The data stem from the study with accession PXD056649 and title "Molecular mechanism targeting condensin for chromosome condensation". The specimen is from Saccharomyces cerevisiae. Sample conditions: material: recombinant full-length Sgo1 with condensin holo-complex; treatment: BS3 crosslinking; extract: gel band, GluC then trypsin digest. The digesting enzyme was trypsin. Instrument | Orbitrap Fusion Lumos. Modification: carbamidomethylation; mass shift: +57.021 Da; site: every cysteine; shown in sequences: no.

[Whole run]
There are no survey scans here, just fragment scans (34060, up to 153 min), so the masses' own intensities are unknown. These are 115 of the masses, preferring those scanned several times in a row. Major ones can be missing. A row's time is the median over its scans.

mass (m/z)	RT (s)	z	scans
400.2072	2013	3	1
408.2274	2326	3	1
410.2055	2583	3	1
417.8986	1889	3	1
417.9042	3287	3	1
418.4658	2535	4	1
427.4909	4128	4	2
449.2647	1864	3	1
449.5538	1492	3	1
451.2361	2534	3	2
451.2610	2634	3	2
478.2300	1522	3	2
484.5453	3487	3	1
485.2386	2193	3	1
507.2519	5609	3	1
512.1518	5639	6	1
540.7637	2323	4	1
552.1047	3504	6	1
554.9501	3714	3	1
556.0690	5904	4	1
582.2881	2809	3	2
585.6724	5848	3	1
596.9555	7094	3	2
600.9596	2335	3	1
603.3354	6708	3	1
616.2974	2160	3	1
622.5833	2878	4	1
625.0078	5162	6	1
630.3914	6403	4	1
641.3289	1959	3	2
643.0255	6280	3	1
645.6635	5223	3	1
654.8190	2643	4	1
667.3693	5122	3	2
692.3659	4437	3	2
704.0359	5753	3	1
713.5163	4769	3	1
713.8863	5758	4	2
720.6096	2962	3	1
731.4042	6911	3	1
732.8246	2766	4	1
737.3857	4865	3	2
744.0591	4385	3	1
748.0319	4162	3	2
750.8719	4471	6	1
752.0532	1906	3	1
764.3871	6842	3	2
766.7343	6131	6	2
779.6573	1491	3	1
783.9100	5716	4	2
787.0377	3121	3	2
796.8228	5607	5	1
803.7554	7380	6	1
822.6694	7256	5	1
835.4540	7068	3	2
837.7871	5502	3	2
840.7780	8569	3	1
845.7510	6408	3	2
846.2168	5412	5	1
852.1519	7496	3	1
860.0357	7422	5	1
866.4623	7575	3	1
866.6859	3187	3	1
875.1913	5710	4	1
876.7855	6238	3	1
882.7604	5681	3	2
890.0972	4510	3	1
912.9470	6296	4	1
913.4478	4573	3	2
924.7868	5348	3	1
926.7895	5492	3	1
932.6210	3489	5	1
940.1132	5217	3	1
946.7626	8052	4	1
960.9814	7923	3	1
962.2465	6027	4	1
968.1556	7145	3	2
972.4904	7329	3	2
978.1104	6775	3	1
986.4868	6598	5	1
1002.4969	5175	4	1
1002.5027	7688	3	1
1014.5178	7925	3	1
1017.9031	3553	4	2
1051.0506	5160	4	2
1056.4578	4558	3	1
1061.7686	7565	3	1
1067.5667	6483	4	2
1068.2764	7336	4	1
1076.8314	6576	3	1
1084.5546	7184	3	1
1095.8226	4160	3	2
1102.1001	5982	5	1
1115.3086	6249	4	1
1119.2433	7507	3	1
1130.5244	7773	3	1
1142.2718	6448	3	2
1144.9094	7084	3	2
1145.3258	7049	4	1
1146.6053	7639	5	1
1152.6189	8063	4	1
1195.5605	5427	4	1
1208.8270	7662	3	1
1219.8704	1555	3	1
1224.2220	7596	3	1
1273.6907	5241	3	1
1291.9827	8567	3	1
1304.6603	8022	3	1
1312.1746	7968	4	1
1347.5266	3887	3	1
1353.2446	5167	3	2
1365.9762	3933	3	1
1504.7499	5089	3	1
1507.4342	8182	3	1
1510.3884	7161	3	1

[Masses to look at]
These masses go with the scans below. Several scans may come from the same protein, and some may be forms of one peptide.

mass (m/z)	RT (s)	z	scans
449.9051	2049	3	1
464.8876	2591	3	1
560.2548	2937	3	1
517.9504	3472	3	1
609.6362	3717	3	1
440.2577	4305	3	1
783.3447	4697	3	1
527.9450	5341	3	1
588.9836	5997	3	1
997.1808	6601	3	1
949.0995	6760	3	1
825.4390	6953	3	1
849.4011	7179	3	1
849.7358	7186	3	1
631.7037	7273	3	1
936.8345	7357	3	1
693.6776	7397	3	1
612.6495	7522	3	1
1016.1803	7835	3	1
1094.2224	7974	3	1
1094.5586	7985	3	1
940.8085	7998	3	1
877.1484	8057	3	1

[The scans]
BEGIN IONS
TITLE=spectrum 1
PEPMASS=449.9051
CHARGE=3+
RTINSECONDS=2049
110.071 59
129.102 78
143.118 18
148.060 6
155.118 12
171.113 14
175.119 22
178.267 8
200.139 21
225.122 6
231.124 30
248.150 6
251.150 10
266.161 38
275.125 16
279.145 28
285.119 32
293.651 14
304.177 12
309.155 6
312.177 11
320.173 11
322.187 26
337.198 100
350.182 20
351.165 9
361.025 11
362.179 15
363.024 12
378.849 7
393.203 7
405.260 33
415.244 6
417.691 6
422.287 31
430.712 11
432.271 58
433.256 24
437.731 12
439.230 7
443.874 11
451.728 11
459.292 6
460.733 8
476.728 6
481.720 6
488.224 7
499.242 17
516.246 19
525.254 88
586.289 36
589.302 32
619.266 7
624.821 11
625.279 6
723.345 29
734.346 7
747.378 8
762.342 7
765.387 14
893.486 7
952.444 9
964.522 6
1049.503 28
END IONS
Peptide call: VAKPTQHSTLHE
Assignment confidence: 0.99
Explained peaks: 525.25 is y9^2 | 110.07 is H immonium | 586.29 is y5 | 285.12 is y2 | 589.30 is y10^2 | 723.35 is y6 | 1049.50 is y9 | 516.25 is y9-H2O^2 | 143.12 is a2 | 362.18 is y6^2 | 171.11 is b2 | 304.18 is b6-H2O^2 | 624.82 is y11^2 | 952.44 is y8 | 393.20 is y10^3 | 439.23 is int HSTL | 476.73 is y8^2 | 148.06 is y1 | 417.69 is y7-NH3^2

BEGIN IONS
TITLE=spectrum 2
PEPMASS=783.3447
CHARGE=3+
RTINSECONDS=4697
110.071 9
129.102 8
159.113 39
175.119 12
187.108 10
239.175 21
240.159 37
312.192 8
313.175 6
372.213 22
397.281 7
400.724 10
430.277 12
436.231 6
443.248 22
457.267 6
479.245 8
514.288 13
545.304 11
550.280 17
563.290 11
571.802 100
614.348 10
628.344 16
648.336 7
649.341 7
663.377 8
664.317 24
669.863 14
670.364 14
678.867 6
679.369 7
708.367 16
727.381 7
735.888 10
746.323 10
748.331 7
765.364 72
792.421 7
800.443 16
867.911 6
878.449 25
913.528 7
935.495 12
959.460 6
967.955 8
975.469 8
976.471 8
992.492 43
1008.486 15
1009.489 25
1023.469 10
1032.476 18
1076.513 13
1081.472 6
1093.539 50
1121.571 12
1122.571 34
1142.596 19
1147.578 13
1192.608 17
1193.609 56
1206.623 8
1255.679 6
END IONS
Peptide call: SVESDLHEHS(ph)PDNLYDLAAR
Assignment confidence: 0.75
Lower-ranked matches: SVES(ph)DLHEHSPDNLYDLAAR (prob. 0.10)
Explained peaks under the best match: 159.11 is a2 | 1032.48 is y18-H3PO4^2 | 708.37 is y6 | 1147.58 is y10 | 430.28 is y4 | 935.50 is y8 | 175.12 is y1 | 545.30 is y5 | 187.11 is b2 | 110.07 is H immonium | 967.96 is y17-H3PO4^2 | 1081.47 is y18^2

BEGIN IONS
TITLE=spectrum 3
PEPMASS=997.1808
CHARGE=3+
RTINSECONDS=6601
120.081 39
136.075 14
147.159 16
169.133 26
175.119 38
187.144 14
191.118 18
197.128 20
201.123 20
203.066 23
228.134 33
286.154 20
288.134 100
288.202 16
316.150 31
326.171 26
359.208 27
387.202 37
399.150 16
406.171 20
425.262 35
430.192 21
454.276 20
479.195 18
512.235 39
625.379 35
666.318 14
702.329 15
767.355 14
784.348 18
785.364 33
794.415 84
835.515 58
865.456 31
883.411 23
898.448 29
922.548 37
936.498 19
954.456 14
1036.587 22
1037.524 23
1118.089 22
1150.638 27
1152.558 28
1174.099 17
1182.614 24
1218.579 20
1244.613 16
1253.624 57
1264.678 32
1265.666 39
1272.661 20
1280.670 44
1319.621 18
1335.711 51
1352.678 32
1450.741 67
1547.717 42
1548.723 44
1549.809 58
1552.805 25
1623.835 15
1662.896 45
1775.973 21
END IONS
Peptide call: SDINPVEADTTAIIVDANNNSPISLHLR
Assignment confidence: 0.99
Explained peaks: 1450.74 is y13 | 835.52 is y7 | 1549.81 is y14 | 1335.71 is y12 | 1662.90 is y15 | 1280.67 is y24^2 | 512.24 is int PVEAD | 175.12 is y1 | 922.55 is y8 | 625.38 is y5 | 425.26 is y3 | 1264.68 is y11 | 316.15 is b3 | 1150.64 is y10 | 326.17 is int PVE | 1182.61 is y22^2 | 203.07 is b2 | 1118.09 is y21^2 | 1036.59 is y9 | 1775.97 is y16 | 430.19 is b4 | 1174.10 is y22-NH3^2 | 288.20 is y2

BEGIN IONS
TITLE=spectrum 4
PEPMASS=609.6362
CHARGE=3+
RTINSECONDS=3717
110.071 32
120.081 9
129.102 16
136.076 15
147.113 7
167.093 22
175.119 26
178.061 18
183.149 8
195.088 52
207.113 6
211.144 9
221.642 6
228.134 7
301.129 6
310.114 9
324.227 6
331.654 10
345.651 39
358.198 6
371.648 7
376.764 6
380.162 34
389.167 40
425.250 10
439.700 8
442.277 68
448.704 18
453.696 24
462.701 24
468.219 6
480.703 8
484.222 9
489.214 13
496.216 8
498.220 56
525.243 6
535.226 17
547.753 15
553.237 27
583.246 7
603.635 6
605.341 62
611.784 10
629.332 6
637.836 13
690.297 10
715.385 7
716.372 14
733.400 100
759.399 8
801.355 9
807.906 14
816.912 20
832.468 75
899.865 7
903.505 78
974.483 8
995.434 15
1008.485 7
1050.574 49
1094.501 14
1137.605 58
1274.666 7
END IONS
Peptide call: GHDGSVHSFAVQYPAVR
Assignment confidence: 0.99
Explained peaks: 733.40 is y6 | 903.51 is y8 | 832.47 is y7 | 442.28 is y4 | 605.34 is y5 | 1137.61 is y10 | 498.22 is b10^2 | 195.09 is b2 | 1050.57 is y9 | 389.17 is b8^2 | 345.65 is b7^2 | 380.16 is b8-H2O^2 | 110.07 is H immonium | 553.24 is b6 | 175.12 is y1 | 462.70 is b9^2 | 453.70 is b9-H2O^2 | 167.09 is a2 | 816.91 is y15^2 | 535.23 is b6-H2O | 136.08 is Y immonium | 995.43 is b10 | 547.75 is b11^2 | 1094.50 is b11 | 716.37 is y6-NH3 | 807.91 is y15-H2O^2 | 637.84 is y11^2 | 489.21 is b10-H2O^2 | 611.78 is b12^2 | 425.25 is y4-NH3 | 690.30 is b7 | 310.11 is b3 | 120.08 is F immonium | 759.40 is y14^2 | 228.13 is int VQ | 1274.67 is y11 | 525.24 is a6 | 221.64 is y4^2 | 603.64 is precursor-H2O^3

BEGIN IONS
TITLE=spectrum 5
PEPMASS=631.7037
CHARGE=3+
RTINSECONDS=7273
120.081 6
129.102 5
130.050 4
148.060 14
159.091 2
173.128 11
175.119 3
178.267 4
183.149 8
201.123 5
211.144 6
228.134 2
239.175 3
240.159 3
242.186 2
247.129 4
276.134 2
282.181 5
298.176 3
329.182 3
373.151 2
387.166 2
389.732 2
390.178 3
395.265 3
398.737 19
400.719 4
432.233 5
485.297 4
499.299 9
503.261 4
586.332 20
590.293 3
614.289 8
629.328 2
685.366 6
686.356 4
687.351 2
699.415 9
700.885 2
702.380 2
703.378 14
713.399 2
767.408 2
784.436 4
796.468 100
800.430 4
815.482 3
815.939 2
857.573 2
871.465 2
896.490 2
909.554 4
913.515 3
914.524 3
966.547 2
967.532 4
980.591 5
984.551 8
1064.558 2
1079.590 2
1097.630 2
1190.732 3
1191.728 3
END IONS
Peptide call: SIQFNLPIAIPLSPQVR
Assignment confidence: 0.99
Explained peaks: 796.47 is y7 | 586.33 is y5 | 398.74 is y7^2 | 703.38 is b6 | 173.13 is a2 | 499.30 is y4 | 699.42 is y6 | 984.55 is b9 | 183.15 is int LP-CO | 685.37 is b6-H2O | 211.14 is int LP | 120.08 is F immonium | 201.12 is b2 | 980.59 is y9 | 282.18 is int PIA | 686.36 is b6-NH3 | 909.55 is y8 | 503.26 is int IQFN | 800.43 is b7 | 967.53 is b9-NH3 | 1191.73 is y11 iso1 | 1190.73 is y11 | 298.18 is int PLS | 914.52 is b8 iso1 | 390.18 is int QFN | 590.29 is b5 | 175.12 is y1 | 913.52 is b8 | 329.18 is b3 | 395.27 is int LPIA | 228.13 is int NL | 966.55 is b9-H2O | 276.13 is int QF | 896.49 is b8-NH3 | 1097.63 is b10 | 389.73 is y7-H2O^2

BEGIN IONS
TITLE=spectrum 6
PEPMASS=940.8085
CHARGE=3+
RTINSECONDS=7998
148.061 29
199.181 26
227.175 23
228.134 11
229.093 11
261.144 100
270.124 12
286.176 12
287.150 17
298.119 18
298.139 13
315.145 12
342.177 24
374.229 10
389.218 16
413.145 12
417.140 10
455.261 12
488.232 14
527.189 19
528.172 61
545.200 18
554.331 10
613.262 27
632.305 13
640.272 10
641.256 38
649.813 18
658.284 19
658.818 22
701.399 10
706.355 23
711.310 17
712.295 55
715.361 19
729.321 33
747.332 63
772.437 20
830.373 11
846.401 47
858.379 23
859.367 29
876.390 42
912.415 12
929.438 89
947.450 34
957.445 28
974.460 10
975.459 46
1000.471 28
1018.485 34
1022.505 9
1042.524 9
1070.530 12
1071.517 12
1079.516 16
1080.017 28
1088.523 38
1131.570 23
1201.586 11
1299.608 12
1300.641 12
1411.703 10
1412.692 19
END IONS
Peptide call: QWDDIAFVLNNLPYKNEDVTALLE
Assignment confidence: 0.90
Explained peaks: 261.14 is y2 | 747.33 is int PYKNED | 528.17 is b4-NH3 | 712.30 is b6-NH3 | 975.46 is b8 | 876.39 is b7 | 641.26 is b5-NH3 | 729.32 is b6 | 148.06 is y1 | 859.37 is b7-NH3 | 957.45 is b8-H2O | 1080.02 is b18-NH3^2 | 199.18 is int LL-CO | 342.18 is int LNN | 227.18 is int LL | 858.38 is b7-H2O | 1412.69 is b12-NH3 | 658.28 is b5 | 527.19 is b4-H2O | 298.12 is b2-NH3 | 545.20 is b4 | 287.15 is a2 | 711.31 is b6-H2O | 1079.52 is b18-H2O^2 | 389.22 is int PYK | 632.31 is int PYKNE | 315.15 is b2 | 413.15 is b3-NH3 | 455.26 is int LNNL | 1070.53 is b9-H2O | 1071.52 is b9-NH3 | 286.18 is int TAL | 1299.61 is b11-NH3 | 229.09 is int NN | 228.13 is int LN | 640.27 is b5-H2O | 1411.70 is b12-H2O | 417.14 is int WDD | 374.23 is y3

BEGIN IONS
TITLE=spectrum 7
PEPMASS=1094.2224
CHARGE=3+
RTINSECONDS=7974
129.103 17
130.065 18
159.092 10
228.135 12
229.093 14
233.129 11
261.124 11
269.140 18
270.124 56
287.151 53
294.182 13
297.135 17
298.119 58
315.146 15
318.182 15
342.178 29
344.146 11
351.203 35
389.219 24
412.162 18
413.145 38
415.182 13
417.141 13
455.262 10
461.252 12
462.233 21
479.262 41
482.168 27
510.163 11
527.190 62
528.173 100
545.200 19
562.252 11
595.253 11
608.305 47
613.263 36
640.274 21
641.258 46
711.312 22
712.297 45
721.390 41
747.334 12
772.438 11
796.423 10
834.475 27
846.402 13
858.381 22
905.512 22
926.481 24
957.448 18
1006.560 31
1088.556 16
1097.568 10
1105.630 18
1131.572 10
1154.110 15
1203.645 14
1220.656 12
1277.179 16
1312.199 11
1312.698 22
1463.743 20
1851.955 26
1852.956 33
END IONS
Relative to scan 6, this peptide measures about 460.24 Da heavier. Shared peaks include that scan's b2 and b4. Shifted by that mass: that scan's y1 to 608.31 (y5 here), y2 to 721.39 (y6 here), y3 to 834.48 (y7 here).
Peptide call: QWDDIAFVLNNLPYKNEDVTALLEQGFK
Assignment confidence: 0.99
Explained peaks: 528.17 is b4-NH3 | 527.19 is b4-H2O | 298.12 is b2-NH3 | 287.15 is a2 | 608.31 is y5 | 641.26 is b5-NH3 | 712.30 is b6-NH3 | 479.26 is y4 | 721.39 is y6 | 413.15 is b3-NH3 | 351.20 is y3 | 1852.96 is y16 iso1 | 1006.56 is y9 | 342.18 is int LNN | 834.48 is y7 | 1851.96 is y16 | 389.22 is int PYK | 926.48 is y16^2 | 905.51 is y8 | 711.31 is b6-H2O | 1312.70 is y23^2 iso1 | 858.38 is b7-H2O | 462.23 is y4-NH3 | 640.27 is b5-H2O | 1463.74 is y13 | 545.20 is b4 | 957.45 is b8-H2O | 412.16 is b3-H2O | 1105.63 is y10 | 129.10 is y1-H2O | 297.14 is b2-H2O | 315.15 is b2 | 318.18 is int AFV | 229.09 is int NN | 415.18 is int DDIA | 294.18 is y2 | 417.14 is int WDD | 461.25 is y4-H2O | 747.33 is int PYKNED | 228.14 is int LN | 1220.66 is y11 | 233.13 is int PY-CO | 344.15 is int DDI | 261.12 is int PY | 1312.20 is y23^2 | 455.26 is int LNNL | 796.42 is y14^2 | 159.09 is W immonium

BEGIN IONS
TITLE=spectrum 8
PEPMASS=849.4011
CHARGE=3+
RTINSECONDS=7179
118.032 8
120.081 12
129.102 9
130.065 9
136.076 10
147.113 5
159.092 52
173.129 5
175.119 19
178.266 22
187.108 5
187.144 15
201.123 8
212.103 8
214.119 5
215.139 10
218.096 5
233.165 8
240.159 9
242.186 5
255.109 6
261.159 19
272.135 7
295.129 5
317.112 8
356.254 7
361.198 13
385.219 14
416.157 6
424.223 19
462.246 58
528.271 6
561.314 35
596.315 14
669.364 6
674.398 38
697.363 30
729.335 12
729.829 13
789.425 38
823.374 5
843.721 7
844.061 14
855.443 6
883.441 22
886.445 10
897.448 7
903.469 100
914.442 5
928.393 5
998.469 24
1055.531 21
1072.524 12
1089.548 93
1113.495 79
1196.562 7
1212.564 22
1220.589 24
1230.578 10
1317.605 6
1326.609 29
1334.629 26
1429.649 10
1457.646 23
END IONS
Peptide call: DRLPNTWDDVNMWNDLVTWR
Assignment confidence: 0.99
Explained peaks: 903.47 is y7 | 1089.55 is y8 | 1113.50 is b9 | 462.25 is y3 | 159.09 is W immonium | 789.43 is y6 | 674.40 is y5 | 561.31 is y4 | 697.36 is b6 | 1326.61 is b11 | 1334.63 is y10 | 998.47 is b8 | 1220.59 is y9 | 1457.65 is b12 | 1212.56 is b10 | 883.44 is b7 | 175.12 is y1 | 596.32 is b5 | 844.06 is precursor-NH3^3 iso1 | 385.22 is b3 | 361.20 is y2 | 1072.52 is y8-NH3 | 1429.65 is a12 | 886.45 is y7-NH3 | 212.10 is int PN | 201.12 is int VT | 843.72 is precursor-NH3^3 | 272.14 is b2 | 416.16 is int WND | 1317.61 is y10-NH3 | 255.11 is b2-NH3 | 855.44 is a7 | 669.36 is a6 | 823.37 is y13-H2O^2 | 928.39 is b15-NH3^2 | 214.12 is int VN | 173.13 is int VT-CO

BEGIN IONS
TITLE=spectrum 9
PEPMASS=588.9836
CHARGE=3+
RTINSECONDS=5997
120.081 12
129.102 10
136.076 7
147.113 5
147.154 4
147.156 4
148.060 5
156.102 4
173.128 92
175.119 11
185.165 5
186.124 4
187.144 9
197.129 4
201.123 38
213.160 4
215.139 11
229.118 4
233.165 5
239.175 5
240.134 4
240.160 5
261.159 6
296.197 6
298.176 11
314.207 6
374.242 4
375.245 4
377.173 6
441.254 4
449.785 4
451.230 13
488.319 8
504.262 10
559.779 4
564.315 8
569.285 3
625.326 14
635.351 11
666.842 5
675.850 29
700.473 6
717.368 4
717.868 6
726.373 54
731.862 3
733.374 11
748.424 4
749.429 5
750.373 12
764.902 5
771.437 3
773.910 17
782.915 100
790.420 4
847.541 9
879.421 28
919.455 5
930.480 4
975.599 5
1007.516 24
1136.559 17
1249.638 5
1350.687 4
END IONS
Peptide call: SILTTLEKEDALFER
Assignment confidence: 0.99
Explained peaks: 782.92 is y13^2 | 173.13 is a2 | 726.37 is y12^2 | 201.12 is b2 | 675.85 is y11^2 | 879.42 is y7 | 1007.52 is y8 | 1136.56 is y9 | 773.91 is y13-H2O^2 | 625.33 is y10^2 | 451.23 is y3 | 120.08 is F immonium | 750.37 is y6 | 635.35 is y5 | 215.14 is int LT | 175.12 is y1 | 504.26 is y8^2 | 187.14 is int LT-CO | 564.32 is y4 | 296.20 is b3-H2O | 261.16 is int LF | 717.87 is y12-H2O^2 iso1 | 314.21 is b3 | 666.84 is y11-H2O^2 | 1249.64 is y10 | 233.17 is int LF-CO | 1350.69 is y11 | 197.13 is int LT-H2O | 717.37 is y12-H2O^2 | 559.78 is y9-H2O^2

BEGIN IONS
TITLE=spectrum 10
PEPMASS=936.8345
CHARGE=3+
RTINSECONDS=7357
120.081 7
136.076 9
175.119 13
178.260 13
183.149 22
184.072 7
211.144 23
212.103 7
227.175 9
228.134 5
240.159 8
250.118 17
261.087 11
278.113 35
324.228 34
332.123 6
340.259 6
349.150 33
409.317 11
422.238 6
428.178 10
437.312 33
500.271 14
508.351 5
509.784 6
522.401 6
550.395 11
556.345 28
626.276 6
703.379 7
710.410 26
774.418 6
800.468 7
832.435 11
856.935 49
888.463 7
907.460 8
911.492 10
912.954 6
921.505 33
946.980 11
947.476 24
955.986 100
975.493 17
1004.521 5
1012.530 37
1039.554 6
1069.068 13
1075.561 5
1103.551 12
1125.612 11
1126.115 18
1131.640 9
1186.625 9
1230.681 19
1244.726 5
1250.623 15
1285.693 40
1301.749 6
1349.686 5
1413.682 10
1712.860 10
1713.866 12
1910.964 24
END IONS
Peptide call: NYAPILLLPTPTNDPIKDAFYLYR
Assignment confidence: 0.99
Explained peaks: 955.99 is y16^2 | 856.94 is y14^2 | 1285.69 is y10 | 1012.53 is y17^2 | 278.11 is b2 | 324.23 is int PIL | 437.31 is int PILL | 349.15 is b3 | 1910.96 is y16 | 947.48 is y16-H2O^2 iso1 | 211.14 is int PI | 183.15 is int PI-CO | 1230.68 is y21^2 | 1126.12 is y19^2 iso1 | 250.12 is a2 | 175.12 is y1 | 1069.07 is y18^2 | 1713.87 is y14 iso1 | 946.98 is y16-H2O^2 | 1125.61 is y19^2 | 261.09 is b2-NH3 | 550.40 is int PILLL | 832.44 is y6 | 428.18 is int PTND | 1712.86 is y14 | 136.08 is Y immonium | 227.18 is int IL | 907.46 is y15^2 | 120.08 is F immonium | 626.28 is int PTPTND | 332.12 is b3-NH3 | 340.26 is int ILL | 1075.56 is y8

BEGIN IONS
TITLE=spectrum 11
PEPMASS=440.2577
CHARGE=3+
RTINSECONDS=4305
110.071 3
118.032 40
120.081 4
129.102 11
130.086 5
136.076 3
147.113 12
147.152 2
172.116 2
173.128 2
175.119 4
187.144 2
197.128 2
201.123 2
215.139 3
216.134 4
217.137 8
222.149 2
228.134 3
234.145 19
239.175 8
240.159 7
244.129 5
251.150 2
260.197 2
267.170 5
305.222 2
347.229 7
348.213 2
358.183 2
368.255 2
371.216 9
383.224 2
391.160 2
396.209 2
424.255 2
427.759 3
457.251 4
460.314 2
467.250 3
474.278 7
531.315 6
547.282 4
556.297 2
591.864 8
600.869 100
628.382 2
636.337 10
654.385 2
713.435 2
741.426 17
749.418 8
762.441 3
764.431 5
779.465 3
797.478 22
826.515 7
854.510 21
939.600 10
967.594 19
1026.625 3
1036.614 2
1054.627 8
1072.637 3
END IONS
Peptide call: AINILSELISDK with an M+3 precursor
Assignment confidence: 0.90
Explained peaks: 854.51 is b8 | 967.59 is b9 | 741.43 is b7 | 147.11 is y1 | 129.10 is y1-H2O | 939.60 is a9 | 1054.63 is b10 | 826.52 is a8 | 130.09 is y1-NH3 | 244.13 is y2-H2O | 396.21 is y7^2 | 1036.61 is b10-H2O

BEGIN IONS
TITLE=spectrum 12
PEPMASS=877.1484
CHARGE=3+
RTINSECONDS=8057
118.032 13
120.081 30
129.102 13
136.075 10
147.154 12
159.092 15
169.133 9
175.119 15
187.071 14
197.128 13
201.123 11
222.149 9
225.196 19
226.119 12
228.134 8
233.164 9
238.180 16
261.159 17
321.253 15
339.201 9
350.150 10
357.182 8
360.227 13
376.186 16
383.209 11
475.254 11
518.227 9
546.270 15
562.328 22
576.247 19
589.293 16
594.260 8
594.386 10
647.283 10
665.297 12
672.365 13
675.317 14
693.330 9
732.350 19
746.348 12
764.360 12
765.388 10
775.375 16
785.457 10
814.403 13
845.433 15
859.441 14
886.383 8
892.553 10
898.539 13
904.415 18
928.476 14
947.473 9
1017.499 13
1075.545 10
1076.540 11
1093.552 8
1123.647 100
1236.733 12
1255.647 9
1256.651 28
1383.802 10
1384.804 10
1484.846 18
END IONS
Peptide call: GEIPVWYWITFIPQLLTSLSHK with an M+1 precursor
Assignment confidence: 0.90
Explained peaks: 1123.65 is y10 | 120.08 is F immonium | 562.33 is y10^2 | 732.35 is int PVWYW | 1484.85 is y13 | 845.43 is int PVWYWI | 546.27 is int PVWY | 159.09 is W immonium | 187.07 is b2 | 129.10 is y1-H2O | 898.54 is y8 | 672.37 is y6 | 1236.73 is y11 | 383.21 is int PVW | 785.46 is y7 | 136.08 is Y immonium | 1384.80 is y12 iso1 | 1383.80 is y12 | 339.20 is int IPQ

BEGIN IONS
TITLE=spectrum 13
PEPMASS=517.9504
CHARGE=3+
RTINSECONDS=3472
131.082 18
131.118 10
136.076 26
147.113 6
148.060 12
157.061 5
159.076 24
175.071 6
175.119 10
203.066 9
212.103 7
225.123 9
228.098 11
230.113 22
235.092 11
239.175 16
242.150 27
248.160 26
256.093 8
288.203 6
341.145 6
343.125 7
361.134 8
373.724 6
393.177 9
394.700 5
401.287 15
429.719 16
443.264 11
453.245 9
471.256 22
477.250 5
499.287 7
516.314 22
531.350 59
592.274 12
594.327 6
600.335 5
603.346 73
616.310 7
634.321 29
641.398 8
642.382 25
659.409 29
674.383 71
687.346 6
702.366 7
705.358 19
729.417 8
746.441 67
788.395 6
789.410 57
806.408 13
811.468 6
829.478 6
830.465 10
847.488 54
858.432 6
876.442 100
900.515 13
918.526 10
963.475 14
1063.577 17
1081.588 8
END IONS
Peptide call: none found

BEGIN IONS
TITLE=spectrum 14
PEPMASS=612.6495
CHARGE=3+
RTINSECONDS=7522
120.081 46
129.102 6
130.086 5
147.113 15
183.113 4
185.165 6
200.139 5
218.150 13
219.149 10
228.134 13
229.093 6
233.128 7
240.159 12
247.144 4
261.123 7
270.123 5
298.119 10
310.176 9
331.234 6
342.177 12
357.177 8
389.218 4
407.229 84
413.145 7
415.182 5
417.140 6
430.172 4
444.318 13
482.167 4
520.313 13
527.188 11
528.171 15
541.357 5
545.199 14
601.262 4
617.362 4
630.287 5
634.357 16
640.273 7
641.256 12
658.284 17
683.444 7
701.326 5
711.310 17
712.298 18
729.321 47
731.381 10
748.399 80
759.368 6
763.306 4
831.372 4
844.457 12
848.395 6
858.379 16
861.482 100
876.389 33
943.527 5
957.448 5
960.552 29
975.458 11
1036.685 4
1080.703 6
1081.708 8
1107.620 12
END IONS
Against scan 6, the neutral mass is about 984.48 Da lighter. The peaks in common include that scan's b4, b5, b6, b7 and b8.
Peptide call: QWDDIAFVLNNLPYK
Assignment confidence: 0.99
Explained peaks: 861.48 is y7 | 407.23 is y3 | 748.40 is y6 | 729.32 is b6 | 120.08 is F immonium | 876.39 is b7 | 960.55 is y8 | 712.30 is b6-NH3 | 658.28 is b5 | 711.31 is b6-H2O | 634.36 is y5 | 858.38 is b7-H2O | 147.11 is y1 | 528.17 is b4-NH3 | 545.20 is b4 | 520.31 is y4 | 228.13 is int LN | 844.46 is y7-NH3 | 342.18 is int LNN | 1107.62 is y9 | 641.26 is b5-NH3 | 527.19 is b4-H2O | 975.46 is b8 | 219.15 is int FV-CO | 298.12 is b2-NH3 | 310.18 is y2 | 233.13 is int PY-CO | 640.27 is b5-H2O | 413.15 is b3-NH3 | 261.12 is int PY | 229.09 is int NN | 129.10 is y1-H2O | 848.40 is a7 | 417.14 is int WDD | 957.45 is b8-H2O | 200.14 is int LN-CO | 630.29 is a5 | 701.33 is a6 | 943.53 is y8-NH3 | 130.09 is y1-NH3 | 415.18 is int DDIA | 389.22 is y3-H2O | 247.14 is int FV | 430.17 is b3

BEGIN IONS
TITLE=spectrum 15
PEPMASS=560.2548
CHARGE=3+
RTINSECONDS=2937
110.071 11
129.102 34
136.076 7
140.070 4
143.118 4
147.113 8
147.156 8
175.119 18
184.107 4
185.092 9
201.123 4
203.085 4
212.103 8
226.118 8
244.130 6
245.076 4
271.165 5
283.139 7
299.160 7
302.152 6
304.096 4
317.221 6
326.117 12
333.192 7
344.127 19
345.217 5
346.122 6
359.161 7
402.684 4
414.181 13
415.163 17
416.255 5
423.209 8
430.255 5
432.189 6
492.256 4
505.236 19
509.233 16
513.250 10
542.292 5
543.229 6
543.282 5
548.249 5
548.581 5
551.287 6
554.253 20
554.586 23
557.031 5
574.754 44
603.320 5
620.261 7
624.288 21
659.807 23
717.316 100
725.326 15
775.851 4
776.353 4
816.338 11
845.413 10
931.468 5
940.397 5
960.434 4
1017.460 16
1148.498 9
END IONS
Peptide call: QTMAVMGDKPDTNDR
Assignment confidence: 0.99
Explained peaks: 717.32 is y6 | 574.75 is y10^2 | 659.81 is y12^2 | 554.59 is precursor-NH3^3 | 624.29 is y11^2 | 554.25 is precursor-H2O^3 | 344.13 is b3-NH3 | 505.24 is y4 | 175.12 is y1 | 415.16 is b4-NH3 | 1017.46 is y9 | 509.23 is y9^2 | 725.33 is y13^2 | 414.18 is b4-H2O | 816.34 is b8-H2O | 513.25 is b5-H2O | 845.41 is y7 | 1148.50 is y10 | 423.21 is y7^2 | 212.10 is b2-H2O | 620.26 is y5 | 359.16 is y6^2 | 302.15 is int MAV | 244.13 is int DK | 432.19 is b4 | 776.35 is y14^2 iso1 | 203.09 is int MA | 775.85 is y14^2 | 960.43 is y8 | 304.10 is int MGD

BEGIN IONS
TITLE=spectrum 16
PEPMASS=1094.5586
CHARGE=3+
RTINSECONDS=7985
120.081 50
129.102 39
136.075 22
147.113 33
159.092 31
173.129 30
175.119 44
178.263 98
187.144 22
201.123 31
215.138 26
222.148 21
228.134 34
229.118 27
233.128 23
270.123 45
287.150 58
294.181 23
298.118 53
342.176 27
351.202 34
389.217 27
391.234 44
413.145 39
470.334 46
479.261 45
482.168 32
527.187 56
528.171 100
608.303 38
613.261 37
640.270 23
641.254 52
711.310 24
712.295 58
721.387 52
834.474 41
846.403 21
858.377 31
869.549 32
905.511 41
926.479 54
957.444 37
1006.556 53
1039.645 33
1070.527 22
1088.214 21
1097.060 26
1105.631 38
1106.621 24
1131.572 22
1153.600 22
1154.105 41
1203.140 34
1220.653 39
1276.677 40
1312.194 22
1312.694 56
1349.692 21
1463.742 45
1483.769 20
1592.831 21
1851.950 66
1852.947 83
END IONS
Peptide call: QWDDIAFVLNNLPYKNEDVTALLEQGFK with an M+1 precursor
Assignment confidence: 0.99
Explained peaks: 528.17 is b4-NH3 | 1852.95 is y16 iso1 | 1851.95 is y16 | 712.30 is b6-NH3 | 287.15 is a2 | 1312.69 is y23^2 iso1 | 527.19 is b4-H2O | 926.48 is y16^2 | 298.12 is b2-NH3 | 1006.56 is y9 | 641.25 is b5-NH3 | 721.39 is y6 | 120.08 is F immonium | 479.26 is y4 | 1463.74 is y13 | 834.47 is y7 | 905.51 is y8 | 1154.11 is y20^2 iso1 | 1276.68 is y22^2 | 129.10 is y1-H2O | 1220.65 is y11 | 413.15 is b3-NH3 | 1105.63 is y10 | 608.30 is y5 | 957.44 is b8-H2O | 228.13 is int LN | 1203.14 is y21^2 | 351.20 is y3 | 147.11 is y1 | 159.09 is W immonium | 858.38 is b7-H2O | 201.12 is int VT | 173.13 is int VT-CO | 389.22 is int PYK | 342.18 is int LNN | 229.12 is int DI | 1097.06 is y19^2 | 711.31 is b6-H2O | 294.18 is y2 | 640.27 is b5-H2O | 136.08 is Y immonium | 1153.60 is y20^2 | 1312.19 is y23^2 | 1070.53 is b9-H2O | 1349.69 is y12 | 1088.21 is precursor-H2O^3 | 1483.77 is y26^2

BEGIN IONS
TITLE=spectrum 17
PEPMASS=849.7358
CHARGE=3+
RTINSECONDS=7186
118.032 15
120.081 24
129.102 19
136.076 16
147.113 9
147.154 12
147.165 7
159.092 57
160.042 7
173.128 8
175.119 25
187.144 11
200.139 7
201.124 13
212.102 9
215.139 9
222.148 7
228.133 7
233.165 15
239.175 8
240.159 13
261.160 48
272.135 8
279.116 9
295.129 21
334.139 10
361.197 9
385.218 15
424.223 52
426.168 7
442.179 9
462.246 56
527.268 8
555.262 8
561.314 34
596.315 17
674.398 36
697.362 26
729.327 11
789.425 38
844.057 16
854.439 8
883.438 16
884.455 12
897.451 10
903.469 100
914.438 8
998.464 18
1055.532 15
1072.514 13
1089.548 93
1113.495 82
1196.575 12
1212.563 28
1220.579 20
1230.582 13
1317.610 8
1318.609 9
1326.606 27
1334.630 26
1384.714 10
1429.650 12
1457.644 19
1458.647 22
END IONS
Peptide call: DRLPNTWDDVNMWNDLVTWR with an M+1 precursor
Assignment confidence: 0.99
Explained peaks: 903.47 is y7 | 1089.55 is y8 | 1113.50 is b9 | 159.09 is W immonium | 462.25 is y3 | 789.43 is y6 | 674.40 is y5 | 561.31 is y4 | 1212.56 is b10 | 1326.61 is b11 | 1334.63 is y10 | 697.36 is b6 | 175.12 is y1 | 1458.65 is b12 iso1 | 1220.58 is y9 | 1457.64 is b12 | 998.46 is b8 | 596.32 is b5 | 883.44 is b7 | 385.22 is b3 | 1072.51 is y8-NH3 | 201.12 is int VT | 1429.65 is a12 | 729.33 is b12^2 | 212.10 is int PN | 361.20 is y2 | 1318.61 is y10-NH3 iso1 | 272.14 is b2 | 1317.61 is y10-NH3 | 173.13 is int VT-CO

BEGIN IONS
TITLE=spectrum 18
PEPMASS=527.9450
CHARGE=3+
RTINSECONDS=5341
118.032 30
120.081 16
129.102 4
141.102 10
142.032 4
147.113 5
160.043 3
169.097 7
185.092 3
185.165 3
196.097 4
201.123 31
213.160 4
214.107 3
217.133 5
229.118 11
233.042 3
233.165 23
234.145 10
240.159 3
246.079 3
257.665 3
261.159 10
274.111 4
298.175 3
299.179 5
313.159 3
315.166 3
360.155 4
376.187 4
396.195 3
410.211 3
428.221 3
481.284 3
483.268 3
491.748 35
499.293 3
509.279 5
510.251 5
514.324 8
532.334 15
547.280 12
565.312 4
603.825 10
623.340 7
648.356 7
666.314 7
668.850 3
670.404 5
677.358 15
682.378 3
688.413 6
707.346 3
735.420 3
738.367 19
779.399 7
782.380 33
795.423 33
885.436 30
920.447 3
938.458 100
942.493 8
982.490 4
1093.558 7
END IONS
Peptide call: DLFISNIIHHMNK
Assignment confidence: 0.99
Explained peaks: 201.12 is a2 | 120.08 is F immonium | 677.36 is y11^2 | 547.28 is y9^2 | 229.12 is b2 | 603.83 is y10^2 | 261.16 is y2 | 779.40 is y6 | 1093.56 is y9 | 666.31 is y5 | 147.11 is y1 | 129.10 is y1-H2O | 376.19 is b3 | 315.17 is int ISN | 668.85 is y11-NH3^2

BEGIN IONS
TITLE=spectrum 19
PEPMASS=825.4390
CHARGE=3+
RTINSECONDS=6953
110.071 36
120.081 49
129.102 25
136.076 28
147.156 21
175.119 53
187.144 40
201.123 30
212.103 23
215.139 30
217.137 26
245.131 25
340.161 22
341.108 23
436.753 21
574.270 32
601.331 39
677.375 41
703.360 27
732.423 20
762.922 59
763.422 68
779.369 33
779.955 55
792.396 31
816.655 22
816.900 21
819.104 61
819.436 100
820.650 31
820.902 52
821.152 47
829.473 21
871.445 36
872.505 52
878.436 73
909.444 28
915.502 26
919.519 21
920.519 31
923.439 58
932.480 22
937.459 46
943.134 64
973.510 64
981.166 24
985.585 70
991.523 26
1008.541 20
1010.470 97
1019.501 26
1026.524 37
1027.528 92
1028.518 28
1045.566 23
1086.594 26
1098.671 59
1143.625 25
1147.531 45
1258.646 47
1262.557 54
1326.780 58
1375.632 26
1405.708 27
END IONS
Peptide call: RPFLSTVALLIDHSMDQNFLR with an M+1 precursor
Assignment confidence: 0.99
Explained peaks: 819.44 is precursor-NH3^3 | 1010.47 is y8 | 985.59 is b9 | 819.10 is precursor-H2O^3 | 1098.67 is b10 | 1326.78 is b12 | 923.44 is y7 | 1262.56 is y10 | 175.12 is y1 | 872.51 is b8 | 120.08 is F immonium | 1147.53 is y9 | 677.38 is y5 | 110.07 is H immonium | 574.27 is y9^2 | 792.40 is y6 | 1375.63 is y11 | 436.75 is b8^2 | 732.42 is b13^2

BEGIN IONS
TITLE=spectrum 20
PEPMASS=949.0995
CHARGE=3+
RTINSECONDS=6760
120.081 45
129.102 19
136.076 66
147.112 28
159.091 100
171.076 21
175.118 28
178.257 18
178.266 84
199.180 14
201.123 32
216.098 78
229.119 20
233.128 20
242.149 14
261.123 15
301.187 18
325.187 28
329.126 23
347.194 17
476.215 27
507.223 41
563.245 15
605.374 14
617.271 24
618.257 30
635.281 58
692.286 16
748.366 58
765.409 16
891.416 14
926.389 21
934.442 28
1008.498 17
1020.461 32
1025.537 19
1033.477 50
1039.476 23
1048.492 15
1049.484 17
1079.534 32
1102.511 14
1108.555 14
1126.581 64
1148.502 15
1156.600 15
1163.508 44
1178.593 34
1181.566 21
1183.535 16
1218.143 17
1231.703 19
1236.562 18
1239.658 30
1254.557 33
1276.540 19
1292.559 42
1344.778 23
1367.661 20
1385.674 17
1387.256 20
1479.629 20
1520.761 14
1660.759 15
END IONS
Peptide call: SGALPYSQSEYALWEDNWIQCAEK
Assignment confidence: 0.99
Explained peaks: 159.09 is W immonium | 216.10 is b3 | 136.08 is Y immonium | 635.28 is y5 | 748.37 is y6 | 1163.51 is y9 | 1292.56 is y10 | 507.22 is y4 | 1254.56 is b12 | 1020.46 is b10 | 618.26 is y5-NH3 | 147.11 is y1 | 934.44 is y7 | 476.22 is int PYSQ | 617.27 is y5-H2O | 1367.66 is b13 | 233.13 is int PY-CO | 129.10 is y1-H2O | 1236.56 is b12-H2O | 347.19 is y3 | 1183.54 is b11 | 692.29 is int PYSQSE | 261.12 is int PY | 563.25 is int PYSQS | 1048.49 is y8 | 891.42 is b9 | 242.15 is int IQ

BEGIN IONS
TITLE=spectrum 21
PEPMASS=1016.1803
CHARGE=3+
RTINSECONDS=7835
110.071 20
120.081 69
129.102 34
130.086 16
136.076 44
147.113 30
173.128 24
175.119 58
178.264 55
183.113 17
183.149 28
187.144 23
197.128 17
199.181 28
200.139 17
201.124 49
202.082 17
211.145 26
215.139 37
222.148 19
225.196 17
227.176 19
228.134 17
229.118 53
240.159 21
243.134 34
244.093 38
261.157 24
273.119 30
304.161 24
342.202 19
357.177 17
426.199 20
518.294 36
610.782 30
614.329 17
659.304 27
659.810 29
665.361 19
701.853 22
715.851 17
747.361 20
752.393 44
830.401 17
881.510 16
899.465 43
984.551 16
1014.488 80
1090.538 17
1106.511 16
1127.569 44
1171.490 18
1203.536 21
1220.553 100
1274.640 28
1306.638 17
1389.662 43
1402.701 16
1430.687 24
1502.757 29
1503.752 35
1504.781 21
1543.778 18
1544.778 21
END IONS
Peptide call: FTELSERDQNPLLLDFIDFSFSNGIK with an M+1 precursor
Assignment confidence: 0.99
Explained peaks: 1220.55 is b10 | 1014.49 is y9 | 120.08 is F immonium | 752.39 is y7 | 1127.57 is y10 | 899.47 is y8 | 1389.66 is y12 | 518.29 is y5 | 1503.75 is y13 iso1 | 129.10 is y1-H2O | 147.11 is y1 | 610.78 is b10^2 | 659.81 is b11^2 iso1 | 1502.76 is y13 | 1274.64 is y11 | 659.30 is b11^2 | 1430.69 is b12 | 1203.54 is b10-NH3 | 1544.78 is b13 iso1 | 342.20 is int LLD | 665.36 is y6 | 1543.78 is b13 | 715.85 is b12^2 | 1402.70 is a12 | 1106.51 is b9 | 130.09 is y1-NH3

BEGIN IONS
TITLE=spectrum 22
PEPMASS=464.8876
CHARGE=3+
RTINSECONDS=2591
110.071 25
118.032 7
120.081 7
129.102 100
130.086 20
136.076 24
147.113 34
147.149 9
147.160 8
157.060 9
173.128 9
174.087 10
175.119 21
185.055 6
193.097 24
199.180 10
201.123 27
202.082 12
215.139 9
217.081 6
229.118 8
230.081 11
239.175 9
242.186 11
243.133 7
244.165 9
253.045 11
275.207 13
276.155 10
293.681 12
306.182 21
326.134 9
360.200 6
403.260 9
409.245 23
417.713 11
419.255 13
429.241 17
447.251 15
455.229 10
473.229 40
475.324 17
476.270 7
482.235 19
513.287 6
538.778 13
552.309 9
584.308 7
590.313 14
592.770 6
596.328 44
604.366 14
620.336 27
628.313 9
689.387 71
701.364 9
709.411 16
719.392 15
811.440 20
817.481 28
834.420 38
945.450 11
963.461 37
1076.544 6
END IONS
Peptide call: NSDLEDDESLKK
Assignment confidence: 0.99
Explained peaks: 129.10 is y1-H2O | 473.23 is y8-H2O^2 | 834.42 is y7 | 963.46 is y8 | 147.11 is y1 | 130.09 is y1-NH3 | 482.24 is y8^2 | 475.32 is y4 | 719.39 is y6 | 604.37 is y5 | 275.21 is y2 | 538.78 is y9^2 | 293.68 is y5-H2O^2 | 202.08 is b2 | 945.45 is y8-H2O | 417.71 is y7^2 | 174.09 is a2 | 185.06 is b2-NH3 | 1076.54 is y9 | 360.20 is y6^2

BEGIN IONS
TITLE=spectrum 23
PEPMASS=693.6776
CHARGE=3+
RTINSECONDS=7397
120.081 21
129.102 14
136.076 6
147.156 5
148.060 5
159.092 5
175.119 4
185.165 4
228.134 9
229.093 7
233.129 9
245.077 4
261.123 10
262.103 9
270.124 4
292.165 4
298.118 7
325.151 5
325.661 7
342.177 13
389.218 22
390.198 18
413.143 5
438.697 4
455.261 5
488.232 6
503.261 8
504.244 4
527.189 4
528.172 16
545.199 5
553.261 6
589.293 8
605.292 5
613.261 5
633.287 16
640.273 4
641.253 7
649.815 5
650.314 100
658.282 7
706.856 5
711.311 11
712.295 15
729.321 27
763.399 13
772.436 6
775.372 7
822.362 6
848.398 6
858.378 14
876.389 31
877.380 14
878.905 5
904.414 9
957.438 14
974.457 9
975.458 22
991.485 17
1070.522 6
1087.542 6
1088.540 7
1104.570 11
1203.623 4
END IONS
Relative to scan 14, this peptide measures about 243.08 Da heavier. The peaks in common include that scan's b4, b5, b6, b7 and b8. Moved by the same mass: scan 14's y1 to 390.20 (y3 here), y2 to 553.26 (y4 here), y3 to 650.31 (y5 here), y4 to 763.40 (y6 here), y6 to 991.49 (y8 here).
Peptide call: QWDDIAFVLNNLPYKNE
Assignment confidence: 0.99
Explained peaks: 650.31 is y5 | 876.39 is b7 | 729.32 is b6 | 975.46 is b8 | 389.22 is int PYK | 120.08 is F immonium | 390.20 is y3 | 991.49 is y8 | 633.29 is y5-NH3 | 528.17 is b4-NH3 | 712.30 is b6-NH3 | 957.44 is b8-H2O | 858.38 is b7-H2O | 763.40 is y6 | 342.18 is int LNN | 711.31 is b6-H2O | 1104.57 is y9 | 261.12 is int PY | 233.13 is int PY-CO | 974.46 is y8-NH3 | 262.10 is y2 | 228.13 is int LN | 503.26 is int PYKN | 229.09 is int NN | 658.28 is b5 | 641.25 is b5-NH3 | 298.12 is b2-NH3 | 1088.54 is b9 | 325.66 is y5^2 | 1087.54 is y9-NH3 | 553.26 is y4 | 136.08 is Y immonium | 1070.52 is b9-H2O | 848.40 is a7 | 159.09 is W immonium | 148.06 is y1 | 545.20 is b4 | 413.14 is b3-NH3 | 455.26 is int LNNL | 245.08 is y2-NH3 | 640.27 is b5-H2O | 292.17 is int YK | 527.19 is b4-H2O

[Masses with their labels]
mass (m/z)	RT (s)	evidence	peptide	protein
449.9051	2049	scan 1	VAKPTQHSTLHE	ESC1
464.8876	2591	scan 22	NSDLEDDESLKK	ESC1
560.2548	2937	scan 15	QTMAVMGDKPDTNDR	TRA1
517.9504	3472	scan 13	unknown	-
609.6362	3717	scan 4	GHDGSVHSFAVQYPAVR	TRA1
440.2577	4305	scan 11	AINILSELISDK with an M+3 precursor	TRA1
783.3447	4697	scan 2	SVESDLHEHS(ph)PDNLYDLAAR (site uncertain)	ESC1
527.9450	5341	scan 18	DLFISNIIHHMNK	TRA1
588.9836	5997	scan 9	SILTTLEKEDALFER	ESC1
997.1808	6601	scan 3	SDINPVEADTTAIIVDANNNSPISLHLR	TRA1
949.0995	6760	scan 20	SGALPYSQSEYALWEDNWIQCAEK	TRA1
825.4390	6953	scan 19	RPFLSTVALLIDHSMDQNFLR with an M+1 precursor	TRA1
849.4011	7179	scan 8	DRLPNTWDDVNMWNDLVTWR	TRA1
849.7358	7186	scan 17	DRLPNTWDDVNMWNDLVTWR with an M+1 precursor	TRA1
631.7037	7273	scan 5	SIQFNLPIAIPLSPQVR	TRA1
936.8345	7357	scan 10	NYAPILLLPTPTNDPIKDAFYLYR	TRA1
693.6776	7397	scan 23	QWDDIAFVLNNLPYKNE	YCS4
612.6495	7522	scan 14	QWDDIAFVLNNLPYK	YCS4
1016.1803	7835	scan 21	FTELSERDQNPLLLDFIDFSFSNGIK with an M+1 precursor	TRA1
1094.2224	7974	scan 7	QWDDIAFVLNNLPYKNEDVTALLEQGFK	YCS4
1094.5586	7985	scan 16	QWDDIAFVLNNLPYKNEDVTALLEQGFK with an M+1 precursor	YCS4
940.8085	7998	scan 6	QWDDIAFVLNNLPYKNEDVTALLE	YCS4
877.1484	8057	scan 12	GEIPVWYWITFIPQLLTSLSHK with an M+1 precursor	TRA1

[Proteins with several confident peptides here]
- Scans 1, 2, 9 and 22: 4 peptides of Silent chromatin protein ESC1 (ESC1, Q03661). These scans cover residues 55-66, 101-115, 523-542 and 910-921 of its 1658 residues.
- Scans 3, 4, 5, 8, 10, 11, 12, 15, 17, 18, 19, 20 and 21: 12 peptides of SAGA complex/NuA4 acetyltransferase complex subunit TRA1 (TRA1, P38811). These scans cover residues 565-588, 1732-1757, 2001-2013, 2066-2093, 2120-2131, 2330-2350, 2716-2739, 2886-2905, 3126-3147, 3184-3198, 3395-3411 and 3440-3456 of its 3744 residues.
- Scans 6, 7, 14, 16 and 23: 4 peptides of Condensin complex subunit 1 (YCS4, Q06156). These scans cover residues 1143-1170 of its 1176 residues.